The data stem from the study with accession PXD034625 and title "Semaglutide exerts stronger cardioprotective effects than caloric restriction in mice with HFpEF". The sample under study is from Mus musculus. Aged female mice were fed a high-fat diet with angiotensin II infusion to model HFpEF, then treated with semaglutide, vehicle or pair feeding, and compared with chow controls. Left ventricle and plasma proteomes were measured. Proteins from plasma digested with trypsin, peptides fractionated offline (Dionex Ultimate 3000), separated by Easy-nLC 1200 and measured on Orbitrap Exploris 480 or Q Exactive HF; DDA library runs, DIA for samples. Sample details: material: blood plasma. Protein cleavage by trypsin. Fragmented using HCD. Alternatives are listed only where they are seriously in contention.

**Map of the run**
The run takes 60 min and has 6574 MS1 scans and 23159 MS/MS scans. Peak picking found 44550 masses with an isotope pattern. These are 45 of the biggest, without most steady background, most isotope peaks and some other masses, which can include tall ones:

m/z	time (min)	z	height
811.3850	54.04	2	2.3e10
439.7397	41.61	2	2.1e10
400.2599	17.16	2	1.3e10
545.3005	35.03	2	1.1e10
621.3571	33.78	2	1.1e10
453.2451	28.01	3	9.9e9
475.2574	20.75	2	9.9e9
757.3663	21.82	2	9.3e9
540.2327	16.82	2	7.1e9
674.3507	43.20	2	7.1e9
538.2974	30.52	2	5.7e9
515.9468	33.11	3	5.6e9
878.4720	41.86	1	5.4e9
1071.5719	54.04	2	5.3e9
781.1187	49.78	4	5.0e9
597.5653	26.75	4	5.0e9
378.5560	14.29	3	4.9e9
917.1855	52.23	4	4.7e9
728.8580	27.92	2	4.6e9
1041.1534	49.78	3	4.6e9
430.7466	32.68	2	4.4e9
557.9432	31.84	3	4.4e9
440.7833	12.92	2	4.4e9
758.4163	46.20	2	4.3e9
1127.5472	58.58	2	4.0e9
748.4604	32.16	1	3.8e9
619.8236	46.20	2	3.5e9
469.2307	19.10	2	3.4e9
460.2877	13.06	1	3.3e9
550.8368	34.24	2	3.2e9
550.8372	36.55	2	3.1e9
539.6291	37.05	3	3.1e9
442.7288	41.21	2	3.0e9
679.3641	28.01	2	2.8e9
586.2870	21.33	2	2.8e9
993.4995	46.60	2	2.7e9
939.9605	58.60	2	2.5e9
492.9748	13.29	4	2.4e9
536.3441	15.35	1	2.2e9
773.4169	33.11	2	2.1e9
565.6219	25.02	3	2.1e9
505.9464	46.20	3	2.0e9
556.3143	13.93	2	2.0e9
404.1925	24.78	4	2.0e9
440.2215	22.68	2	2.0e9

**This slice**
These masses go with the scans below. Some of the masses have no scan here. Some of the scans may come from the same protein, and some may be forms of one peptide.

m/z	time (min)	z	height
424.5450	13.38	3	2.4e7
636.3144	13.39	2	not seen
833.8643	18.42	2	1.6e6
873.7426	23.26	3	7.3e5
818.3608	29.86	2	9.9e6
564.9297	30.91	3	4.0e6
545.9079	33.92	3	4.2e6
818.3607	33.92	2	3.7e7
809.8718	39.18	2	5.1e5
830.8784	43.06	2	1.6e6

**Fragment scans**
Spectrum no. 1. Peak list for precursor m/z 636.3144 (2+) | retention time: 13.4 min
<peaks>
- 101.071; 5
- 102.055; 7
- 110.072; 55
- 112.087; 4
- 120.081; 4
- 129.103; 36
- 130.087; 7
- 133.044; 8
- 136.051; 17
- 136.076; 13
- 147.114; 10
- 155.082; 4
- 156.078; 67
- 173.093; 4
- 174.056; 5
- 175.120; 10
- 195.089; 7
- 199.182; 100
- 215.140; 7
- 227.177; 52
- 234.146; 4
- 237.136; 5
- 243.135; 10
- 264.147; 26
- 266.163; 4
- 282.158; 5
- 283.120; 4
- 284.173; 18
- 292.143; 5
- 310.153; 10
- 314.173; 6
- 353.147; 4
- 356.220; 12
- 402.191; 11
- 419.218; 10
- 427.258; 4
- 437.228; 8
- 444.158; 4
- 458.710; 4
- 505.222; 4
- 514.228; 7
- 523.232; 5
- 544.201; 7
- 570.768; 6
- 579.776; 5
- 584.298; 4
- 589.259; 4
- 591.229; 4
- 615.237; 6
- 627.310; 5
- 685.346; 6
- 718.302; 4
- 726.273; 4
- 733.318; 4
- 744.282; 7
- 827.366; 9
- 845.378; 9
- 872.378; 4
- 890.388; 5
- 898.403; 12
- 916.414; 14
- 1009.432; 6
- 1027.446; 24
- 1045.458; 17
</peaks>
Annotation: y1+ = 156.078; y2+ = 284.173; y3+ = 437.228; y4+ = 584.298; y5+ = 685.346; y6+ = 845.378; y7+ = 916.414; y7++ = 458.710; y8+ = 1045.458; y8++ = 523.232; y9++ = 579.776; b2+ = 227.177; b3+ = 356.220; b4+ = 427.258; y2-H2O+ = 266.163; y3-H2O+ = 419.218; y6-H2O+ = 827.366; y7-H2O+ = 898.403; y8-H2O+ = 1027.446; y8-H2O++ = 514.228; y9-H2O++ = 570.768; a2+ = 199.182; p-H2O++ = 627.310; LE-CO internal = 215.140; LE internal = 243.135; H[Oxidation]K internal = 282.158; LEA internal = 314.173; Imm-E = 102.055; Imm-H = 110.072; Imm-F = 120.081; Imm-C(cam) = 133.044
Suggested sequence: LLEAC[Carbamidomethyl]TFH[Oxidation]KH (high, 90%)

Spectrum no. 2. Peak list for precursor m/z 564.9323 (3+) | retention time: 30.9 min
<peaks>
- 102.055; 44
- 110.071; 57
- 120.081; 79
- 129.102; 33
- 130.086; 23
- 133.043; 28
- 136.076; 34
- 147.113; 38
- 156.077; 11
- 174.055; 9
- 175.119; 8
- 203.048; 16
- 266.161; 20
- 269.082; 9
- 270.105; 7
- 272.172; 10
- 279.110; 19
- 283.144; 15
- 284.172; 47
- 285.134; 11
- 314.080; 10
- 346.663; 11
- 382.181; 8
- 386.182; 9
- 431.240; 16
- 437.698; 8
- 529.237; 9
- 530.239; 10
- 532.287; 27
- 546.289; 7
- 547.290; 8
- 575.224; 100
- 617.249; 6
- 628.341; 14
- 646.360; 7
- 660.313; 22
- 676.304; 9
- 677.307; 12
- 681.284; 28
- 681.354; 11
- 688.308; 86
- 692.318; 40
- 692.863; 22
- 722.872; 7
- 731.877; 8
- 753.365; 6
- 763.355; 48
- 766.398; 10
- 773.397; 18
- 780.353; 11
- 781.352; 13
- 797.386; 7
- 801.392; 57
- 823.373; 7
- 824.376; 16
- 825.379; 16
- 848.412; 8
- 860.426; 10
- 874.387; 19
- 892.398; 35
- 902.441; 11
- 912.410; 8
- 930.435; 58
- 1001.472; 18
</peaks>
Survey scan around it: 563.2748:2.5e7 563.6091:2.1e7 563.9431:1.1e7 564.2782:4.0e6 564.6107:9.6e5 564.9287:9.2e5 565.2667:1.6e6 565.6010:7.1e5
Annotation: y1+ = 147.113; y2+ = 284.172; y3+ = 431.240; y4+ = 532.287; y5+ = 692.318; y5++ = 346.663; y6+ = 763.355; y6++ = 382.181; y7+ = 892.398; y11++ = 681.354; y12++ = 731.877; b5+ = 575.224; b6+ = 688.308; b7+ = 801.392; b8+ = 930.435; b9+ = 1001.472; y1-H2O+ = 129.102; y1-NH3+ = 130.086; y2-H2O+ = 266.161; y7-H2O+ = 874.387; y7-H2O++ = 437.698; y12-H2O++ = 722.872; b3-H2O+ = 314.080; b5-H2O++ = 279.110; a2+ = 203.048; a6+ = 660.313; a7+ = 773.397; a8+ = 902.441; FH internal = 285.134; TFH internal = 386.182; Imm-E = 102.055; Imm-H = 110.071; Imm-F = 120.081; Imm-C(cam) = 133.043
Suggested sequence: C[Pyro-carbamidomethyl]STSRLLEAC[Carbamidomethyl]TFHK (moderate, 75%); none of these (very low, 25%)

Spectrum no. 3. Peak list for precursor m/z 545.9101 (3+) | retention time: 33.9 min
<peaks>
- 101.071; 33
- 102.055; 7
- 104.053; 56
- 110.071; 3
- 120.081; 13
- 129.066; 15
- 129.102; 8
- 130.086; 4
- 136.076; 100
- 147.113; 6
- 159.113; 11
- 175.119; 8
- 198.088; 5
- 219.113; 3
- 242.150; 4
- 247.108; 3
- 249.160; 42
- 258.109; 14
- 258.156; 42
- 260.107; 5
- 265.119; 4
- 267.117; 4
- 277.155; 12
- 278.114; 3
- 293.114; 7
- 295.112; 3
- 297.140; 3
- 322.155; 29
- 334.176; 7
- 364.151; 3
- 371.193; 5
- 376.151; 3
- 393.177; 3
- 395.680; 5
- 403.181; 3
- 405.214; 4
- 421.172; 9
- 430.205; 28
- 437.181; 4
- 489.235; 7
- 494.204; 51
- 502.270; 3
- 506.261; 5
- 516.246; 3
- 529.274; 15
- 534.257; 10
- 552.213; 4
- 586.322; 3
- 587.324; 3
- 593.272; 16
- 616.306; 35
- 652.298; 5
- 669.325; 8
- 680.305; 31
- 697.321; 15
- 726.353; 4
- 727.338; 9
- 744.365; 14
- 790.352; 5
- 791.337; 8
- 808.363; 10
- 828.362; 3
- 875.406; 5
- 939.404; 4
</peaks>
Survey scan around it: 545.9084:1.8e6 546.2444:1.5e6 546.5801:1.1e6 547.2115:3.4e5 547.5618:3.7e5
Annotation: y1+ = 175.119; y2+ = 322.155; y3+ = 437.181; y4+ = 494.204; y5+ = 593.272; y5++ = 297.140; y6+ = 680.305; y7+ = 808.363; y8+ = 939.404; b2+ = 277.155; b3+ = 334.176; b4+ = 405.214; b5+ = 534.257; b6+ = 697.321; b7+ = 828.362; y2-CH4SO+ = 258.156; y4-CH4SO+ = 430.205; y5-CH4SO+ = 529.274; y6-CH4SO+ = 616.306; y7-CH4SO+ = 744.365; y7-H2O+ = 790.352; y7-NH3+ = 791.337; y7-H2O++ = 395.680; y8-CH4SO+ = 875.406; b5-H2O+ = 516.246; a2+ = 249.160; a5+ = 506.261; a6+ = 669.325; GA internal = 129.066; LGA internal = 242.150; GAE internal = 258.109; MQ internal = 260.107; EY-CO internal = 265.119; YM-CO internal = 267.117; EY internal = 293.114; YM internal = 295.112; AEY internal = 364.151; LGAE internal = 371.193; GAEY internal = 421.172; EYMQ internal = 552.213; Imm-Q = 101.071; Imm-E = 102.055; Imm-M = 104.053; Imm-Y = 136.076
Suggested sequence: YLGAEYMQSVGN[Deamidated]M[Oxidation]R (very high, 99%)

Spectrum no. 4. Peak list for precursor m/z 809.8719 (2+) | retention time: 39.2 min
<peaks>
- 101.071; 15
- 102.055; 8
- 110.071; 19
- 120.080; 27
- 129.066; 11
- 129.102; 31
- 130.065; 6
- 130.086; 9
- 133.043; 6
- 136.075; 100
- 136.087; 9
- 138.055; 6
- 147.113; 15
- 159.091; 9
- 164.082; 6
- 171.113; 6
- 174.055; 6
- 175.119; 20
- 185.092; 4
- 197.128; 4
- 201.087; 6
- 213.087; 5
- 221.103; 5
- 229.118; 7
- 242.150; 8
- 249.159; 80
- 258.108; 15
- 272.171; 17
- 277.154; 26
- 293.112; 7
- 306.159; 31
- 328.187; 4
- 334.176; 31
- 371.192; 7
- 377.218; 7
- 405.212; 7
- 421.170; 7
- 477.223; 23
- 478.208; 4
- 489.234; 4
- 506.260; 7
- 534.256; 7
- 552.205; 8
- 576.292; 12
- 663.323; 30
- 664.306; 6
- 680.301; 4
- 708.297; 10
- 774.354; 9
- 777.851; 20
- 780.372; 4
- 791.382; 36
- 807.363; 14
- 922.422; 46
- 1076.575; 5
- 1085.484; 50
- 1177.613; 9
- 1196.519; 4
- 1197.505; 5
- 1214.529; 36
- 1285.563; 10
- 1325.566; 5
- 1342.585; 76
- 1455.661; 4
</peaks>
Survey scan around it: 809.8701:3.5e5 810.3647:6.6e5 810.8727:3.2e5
Compared with scan 3, this peptide measures about 16.98 Da lighter. The peaks in common include that scan's b2+, b3+, b4+, b5+ and y1+. Shifted by that mass: scan 3's y4+ to 477.223, y5+ to 576.292, y6+ to 663.323, y7+ to 791.382, y8+ to 922.422.
Annotation: y1+ = 175.119; y2+ = 306.159; y4+ = 477.223; y5+ = 576.292; y6+ = 663.323; y7+ = 791.382; y8+ = 922.422; y9+ = 1085.484; y10+ = 1214.529; y11+ = 1285.563; y12+ = 1342.585; y13+ = 1455.661; b2+ = 277.154; b3+ = 334.176; b4+ = 405.212; b5+ = 534.256; y7-NH3+ = 774.354; y10-H2O+ = 1196.519; y10-NH3+ = 1197.505; y12-NH3+ = 1325.566; a2+ = 249.159; a4+ = 377.218; a5+ = 506.260; GA internal = 129.066; LG internal = 171.113; AE internal = 201.087; LGA internal = 242.150; GAE internal = 258.108; EY internal = 293.112; LGAE internal = 371.192; GAEY internal = 421.170; Imm-Q = 101.071; Imm-E = 102.055; Imm-Y = 136.075
Suggested sequence: YLGAEYMQSVGNMR (very high, 99%)

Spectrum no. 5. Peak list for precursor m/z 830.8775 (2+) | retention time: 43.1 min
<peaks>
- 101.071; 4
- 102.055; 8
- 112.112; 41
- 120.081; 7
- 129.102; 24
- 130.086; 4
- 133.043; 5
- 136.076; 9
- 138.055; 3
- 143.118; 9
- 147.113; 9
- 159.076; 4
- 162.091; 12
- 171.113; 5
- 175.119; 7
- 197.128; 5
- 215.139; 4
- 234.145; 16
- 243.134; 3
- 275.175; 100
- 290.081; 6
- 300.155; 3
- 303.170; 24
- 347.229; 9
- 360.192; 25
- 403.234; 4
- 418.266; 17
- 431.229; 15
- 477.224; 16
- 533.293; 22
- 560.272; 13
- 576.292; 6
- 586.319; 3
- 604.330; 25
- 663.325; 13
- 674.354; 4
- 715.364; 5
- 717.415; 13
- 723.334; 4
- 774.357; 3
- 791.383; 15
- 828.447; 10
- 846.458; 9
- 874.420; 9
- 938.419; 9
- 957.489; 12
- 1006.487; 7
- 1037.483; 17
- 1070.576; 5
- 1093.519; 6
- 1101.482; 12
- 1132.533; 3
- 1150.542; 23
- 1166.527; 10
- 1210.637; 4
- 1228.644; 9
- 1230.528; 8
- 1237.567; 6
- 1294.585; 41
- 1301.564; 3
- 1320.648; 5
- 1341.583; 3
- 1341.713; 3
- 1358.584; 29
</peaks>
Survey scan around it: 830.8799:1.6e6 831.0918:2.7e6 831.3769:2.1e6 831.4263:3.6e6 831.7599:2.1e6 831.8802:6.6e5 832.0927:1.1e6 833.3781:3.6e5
Against scan 4, the neutral mass is about 42.01 Da heavier. Shared peaks include that scan's y1+, y4+, y5+, y6+ and y7+.
Annotation: y1+ = 175.119; y4+ = 477.224; y5+ = 576.292; y6+ = 663.325; y7+ = 791.383; y8+ = 938.419; y9+ = 1101.482; y10+ = 1230.528; y11+ = 1301.564; y12+ = 1358.584; b2+ = 303.170; b3+ = 360.192; b4+ = 431.229; b5+ = 560.272; b6+ = 723.334; y7-NH3+ = 774.357; y8-CH4SO+ = 874.420; y9-CH4SO+ = 1037.483; y11-CH4SO+ = 1237.567; y12-CH4SO+ = 1294.585; b10-H2O+ = 1166.527; a1+ = 162.091; a2+ = 275.175; a4+ = 403.234; LG-CO internal = 143.118; LG internal = 171.113; Imm-Q = 101.071; Imm-E = 102.055; Imm-Y = 136.076
Suggested sequence: [Delta:H(2)C(2)]-YLGAEYM[Oxidation]QSVGNMR (high, 90%)

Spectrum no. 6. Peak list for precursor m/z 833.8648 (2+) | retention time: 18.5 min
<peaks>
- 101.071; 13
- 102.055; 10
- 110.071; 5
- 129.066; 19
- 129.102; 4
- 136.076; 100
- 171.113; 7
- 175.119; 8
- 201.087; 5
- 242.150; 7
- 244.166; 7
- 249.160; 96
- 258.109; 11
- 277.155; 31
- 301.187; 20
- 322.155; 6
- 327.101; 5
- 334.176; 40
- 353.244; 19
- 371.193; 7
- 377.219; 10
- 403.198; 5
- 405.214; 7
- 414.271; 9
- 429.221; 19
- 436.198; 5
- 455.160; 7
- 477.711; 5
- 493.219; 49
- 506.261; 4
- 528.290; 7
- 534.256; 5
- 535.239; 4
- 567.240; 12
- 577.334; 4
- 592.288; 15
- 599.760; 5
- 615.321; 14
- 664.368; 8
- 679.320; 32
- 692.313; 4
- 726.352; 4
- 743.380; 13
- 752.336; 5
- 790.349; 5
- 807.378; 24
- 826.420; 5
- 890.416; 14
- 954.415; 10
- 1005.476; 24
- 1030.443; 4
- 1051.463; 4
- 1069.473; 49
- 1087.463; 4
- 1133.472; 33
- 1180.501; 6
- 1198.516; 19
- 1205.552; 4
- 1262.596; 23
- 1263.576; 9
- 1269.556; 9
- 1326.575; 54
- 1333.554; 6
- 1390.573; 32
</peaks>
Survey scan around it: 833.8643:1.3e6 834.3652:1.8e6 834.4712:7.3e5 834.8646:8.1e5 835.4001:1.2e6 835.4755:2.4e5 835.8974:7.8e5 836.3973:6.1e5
Relative to scan 3, this peptide measures about 31.01 Da heavier. Recurring here: scan 3's b2+, b3+, b4+, b5+, y1+ and y2+.
Annotation: y1+ = 175.119; y2+ = 322.155; y3+ = 436.198; y4+ = 493.219; y5+ = 592.288; y6+ = 679.320; y7+ = 807.378; y9+ = 1133.472; y9++ = 567.240; y11+ = 1333.554; y12+ = 1390.573; y13++ = 752.336; b2+ = 277.155; b3+ = 334.176; b4+ = 405.214; b5+ = 534.256; y4-CH4SO+ = 429.221; y5-CH4SO+ = 528.290; y6-CH4SO+ = 615.321; y7-CH4SO+ = 743.380; y7-NH3+ = 790.349; y9-CH4SO+ = 1069.473; y9-CH4SO++ = 535.239; y10-CH4SO+ = 1198.516; y11-CH4SO+ = 1269.556; y12-CH4SO+ = 1326.575; a2+ = 249.160; a4+ = 377.219; a5+ = 506.261; GA internal = 129.066; LG internal = 171.113; AE internal = 201.087; LGA internal = 242.150; GAE internal = 258.109; YM[Dioxidation] internal = 327.101; LGAE internal = 371.193; YM[Dioxidation]Q internal = 455.160; Imm-Q = 101.071; Imm-E = 102.055; Imm-Y = 136.076
Suggested sequence: YLGAEYM[Dioxidation]QSVGNM[Oxidation]R (high, 90%)

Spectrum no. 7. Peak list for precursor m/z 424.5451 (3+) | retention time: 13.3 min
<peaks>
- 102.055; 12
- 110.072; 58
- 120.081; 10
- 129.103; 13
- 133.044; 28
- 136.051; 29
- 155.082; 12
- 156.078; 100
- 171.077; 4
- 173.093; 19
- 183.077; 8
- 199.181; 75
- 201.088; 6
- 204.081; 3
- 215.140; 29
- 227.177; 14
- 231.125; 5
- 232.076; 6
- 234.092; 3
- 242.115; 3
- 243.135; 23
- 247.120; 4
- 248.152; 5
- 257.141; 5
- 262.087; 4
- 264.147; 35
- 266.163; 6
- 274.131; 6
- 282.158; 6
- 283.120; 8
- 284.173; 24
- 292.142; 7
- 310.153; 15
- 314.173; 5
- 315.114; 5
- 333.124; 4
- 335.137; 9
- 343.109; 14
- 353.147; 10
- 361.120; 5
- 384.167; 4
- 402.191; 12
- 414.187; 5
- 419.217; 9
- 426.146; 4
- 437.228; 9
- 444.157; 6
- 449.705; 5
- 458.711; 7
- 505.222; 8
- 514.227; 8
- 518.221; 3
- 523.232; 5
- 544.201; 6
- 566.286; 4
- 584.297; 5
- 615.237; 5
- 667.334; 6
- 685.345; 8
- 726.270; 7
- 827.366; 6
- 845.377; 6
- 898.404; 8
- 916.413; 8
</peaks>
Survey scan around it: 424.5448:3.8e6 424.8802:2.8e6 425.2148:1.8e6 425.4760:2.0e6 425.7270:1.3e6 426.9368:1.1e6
The same neutral mass as scan 1, in a different charge state and at about the same time. Recurring here: scan 1's y2+, y3+, y4+, y5+, y6+, y7+, y7++ and y8++.
Annotation: y1+ = 156.078; y2+ = 284.173; y3+ = 437.228; y4+ = 584.297; y5+ = 685.345; y6+ = 845.377; y7+ = 916.413; y7++ = 458.711; y8++ = 523.232; b2+ = 227.177; y2-H2O+ = 266.163; y3-H2O+ = 419.217; y4-H2O+ = 566.286; y5-H2O+ = 667.334; y6-H2O+ = 827.366; y6-H2O++ = 414.187; y7-H2O+ = 898.404; y7-H2O++ = 449.705; y8-H2O++ = 514.227; a2+ = 199.181; EA-CO internal = 173.093; EA-H2O internal = 183.077; EA internal = 201.088; AC[Carbamidomethyl]-CO internal = 204.081; LE-CO internal = 215.140; AC[Carbamidomethyl] internal = 232.076; C[Carbamidomethyl]T-CO internal = 234.092; LE internal = 243.135; C[Carbamidomethyl]T internal = 262.087; H[Oxidation]K internal = 282.158; LEA internal = 314.173; AC[Carbamidomethyl]T-H2O internal = 315.114; AC[Carbamidomethyl]T internal = 333.124; EAC[Carbamidomethyl]-H2O internal = 343.109; EAC[Carbamidomethyl] internal = 361.120; Imm-E = 102.055; Imm-H = 110.072; Imm-F = 120.081; Imm-C(cam) = 133.044
Suggested sequence: LLEAC[Carbamidomethyl]TFH[Oxidation]KH (high, 90%)

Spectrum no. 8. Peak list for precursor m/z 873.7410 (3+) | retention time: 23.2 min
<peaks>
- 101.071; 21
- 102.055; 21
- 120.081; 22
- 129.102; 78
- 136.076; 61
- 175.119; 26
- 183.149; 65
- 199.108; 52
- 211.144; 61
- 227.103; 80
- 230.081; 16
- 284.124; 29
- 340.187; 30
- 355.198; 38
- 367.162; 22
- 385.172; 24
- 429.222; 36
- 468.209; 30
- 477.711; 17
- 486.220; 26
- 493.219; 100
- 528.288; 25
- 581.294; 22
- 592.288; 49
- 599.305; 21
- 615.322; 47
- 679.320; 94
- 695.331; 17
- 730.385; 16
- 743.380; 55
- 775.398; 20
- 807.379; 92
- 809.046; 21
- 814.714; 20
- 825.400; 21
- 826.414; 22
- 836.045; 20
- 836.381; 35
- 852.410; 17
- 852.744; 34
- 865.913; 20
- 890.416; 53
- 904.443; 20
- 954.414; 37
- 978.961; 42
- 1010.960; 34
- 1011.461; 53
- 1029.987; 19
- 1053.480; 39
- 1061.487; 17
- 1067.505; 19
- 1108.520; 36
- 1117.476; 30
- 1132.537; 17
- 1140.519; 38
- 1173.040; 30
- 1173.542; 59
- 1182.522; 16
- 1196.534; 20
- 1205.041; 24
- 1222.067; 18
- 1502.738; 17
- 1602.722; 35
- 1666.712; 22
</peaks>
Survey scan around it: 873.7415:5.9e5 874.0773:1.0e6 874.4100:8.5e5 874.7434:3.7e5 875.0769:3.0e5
Compared with scan 6, this peptide measures about 952.49 Da heavier. The peaks in common include scan 6's y1+, y4+, y5+, y6+ and y7+.
Annotation: y1+ = 175.119; y4+ = 493.219; y5+ = 592.288; y6+ = 679.320; y7+ = 807.379; y14+ = 1666.712; y17++ = 1010.960; y18++ = 1061.487; y20++ = 1140.519; y21++ = 1205.041; y22+++ = 836.045; b2+ = 211.144; b3+ = 340.187; b6+ = 599.305; b8+ = 825.400; b11++ = 615.322; y4-CH4SO+ = 429.222; y5-CH4SO+ = 528.288; y7-CH4SO+ = 743.380; y14-CH4SO+ = 1602.722; y17-CH4SO++ = 978.961; y20-CH4SO++ = 1108.520; y21-CH4SO++ = 1173.040; y21-NH3++ = 1196.534; b6-H2O+ = 581.294; a2+ = 183.149; p-CH4SO+++ = 852.410; PEG internal = 284.124; PEK internal = 355.198; PEGT internal = 385.172; PEGTT internal = 486.220; Imm-Q = 101.071; Imm-E = 102.055; Imm-Y = 136.076; y22+++ M+1 = 836.381; p-CH4SO+++ M+1 = 852.744; y17++ M+1 = 1011.461; y21-CH4SO++ M+1 = 1173.542
Suggested sequence: LPEGTTPEKYLGAEYM[Dioxidation]QSVGNM[Oxidation]R (high, 85%); none of these (very low, 15%)

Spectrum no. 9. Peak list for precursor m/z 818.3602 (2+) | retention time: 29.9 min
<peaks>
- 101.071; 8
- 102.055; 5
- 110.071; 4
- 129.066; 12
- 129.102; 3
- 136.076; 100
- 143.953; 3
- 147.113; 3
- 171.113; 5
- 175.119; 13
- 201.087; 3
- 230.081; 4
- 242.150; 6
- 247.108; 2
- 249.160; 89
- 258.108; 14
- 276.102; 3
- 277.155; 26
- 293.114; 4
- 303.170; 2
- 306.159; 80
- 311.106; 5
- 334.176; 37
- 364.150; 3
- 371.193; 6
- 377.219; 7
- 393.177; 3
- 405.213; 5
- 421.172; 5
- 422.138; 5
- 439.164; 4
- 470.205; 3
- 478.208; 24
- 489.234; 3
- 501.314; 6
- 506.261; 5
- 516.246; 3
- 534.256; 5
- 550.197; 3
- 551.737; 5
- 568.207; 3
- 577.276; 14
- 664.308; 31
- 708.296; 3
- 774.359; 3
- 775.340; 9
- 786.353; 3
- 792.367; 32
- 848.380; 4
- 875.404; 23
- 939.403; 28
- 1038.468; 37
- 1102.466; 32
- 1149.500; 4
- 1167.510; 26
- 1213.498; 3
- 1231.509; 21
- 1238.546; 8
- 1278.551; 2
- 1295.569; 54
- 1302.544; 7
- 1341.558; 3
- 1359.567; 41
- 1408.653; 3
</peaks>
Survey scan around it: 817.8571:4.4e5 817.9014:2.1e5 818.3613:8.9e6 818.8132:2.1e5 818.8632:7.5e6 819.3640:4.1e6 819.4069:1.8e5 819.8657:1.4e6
Same neutral mass as scan 3, in a different charge state, but 4 min earlier. A modification may sit on another residue here, which would move the fragments between the two sites. Shared peaks include scan 3's b2+, b3+, b4+, b5+, y1+ and y8+.
Annotation: y1+ = 175.119; y2+ = 306.159; y4+ = 478.208; y5+ = 577.276; y6+ = 664.308; y7+ = 792.367; y8+ = 939.403; y8++ = 470.205; y9+ = 1102.466; y9++ = 551.737; y10+ = 1231.509; y11+ = 1302.544; y12+ = 1359.567; b2+ = 277.155; b3+ = 334.176; b4+ = 405.213; b5+ = 534.256; y7-H2O+ = 774.359; y7-NH3+ = 775.340; y8-CH4SO+ = 875.404; y9-CH4SO+ = 1038.468; y10-CH4SO+ = 1167.510; y10-H2O+ = 1213.498; y11-CH4SO+ = 1238.546; y12-CH4SO+ = 1295.569; y12-H2O+ = 1341.558; y13-CH4SO+ = 1408.653; b5-H2O+ = 516.246; a2+ = 249.160; a4+ = 377.219; a5+ = 506.261; GA internal = 129.066; LG internal = 171.113; AE internal = 201.087; LGA internal = 242.150; GAE internal = 258.108; M[Oxidation]Q internal = 276.102; EY internal = 293.114; YM[Oxidation] internal = 311.106; AEY internal = 364.150; LGAE internal = 371.193; GAEY internal = 421.172; YM[Oxidation]Q internal = 439.164; EYM[Oxidation]Q internal = 568.207; Imm-Q = 101.071; Imm-E = 102.055; Imm-Y = 136.076
Suggested sequence: YLGAEYM[Oxidation]QSVGN[Deamidated]MR (very high, 99%)

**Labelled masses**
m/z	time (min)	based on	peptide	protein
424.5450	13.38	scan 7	LLEAC[Carbamidomethyl]TFH[Oxidation]KH	Tf
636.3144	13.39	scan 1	LLEAC[Carbamidomethyl]TFH[Oxidation]KH	Tf
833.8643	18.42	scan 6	YLGAEYM[Dioxidation]QSVGNM[Oxidation]R	Tf
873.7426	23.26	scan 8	LPEGTTPEKYLGAEYM[Dioxidation]QSVGNM[Oxidation]R	Tf
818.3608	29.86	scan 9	YLGAEYM[Oxidation]QSVGN[Deamidated]MR	Tf
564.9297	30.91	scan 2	C[Pyro-carbamidomethyl]STSRLLEAC[Carbamidomethyl]TFHK (uncertain)	Tf, if the peptide is right
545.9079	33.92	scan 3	YLGAEYMQSVGN[Deamidated]M[Oxidation]R	Tf
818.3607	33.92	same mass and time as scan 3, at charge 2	YLGAEYMQSVGN[Deamidated]M[Oxidation]R	Tf
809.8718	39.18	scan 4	YLGAEYMQSVGNMR	Tf
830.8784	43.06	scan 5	[Delta:H(2)C(2)]-YLGAEYM[Oxidation]QSVGNMR	Tf

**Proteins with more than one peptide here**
- Scans 1, 3, 4, 5, 6, 7, 8 and 9: 3 peptides of Serotransferrin (Tf, Q921I1). These scans cover residues 659-681 and 688-697 of its 697 residues. Scan 2 may belong here too.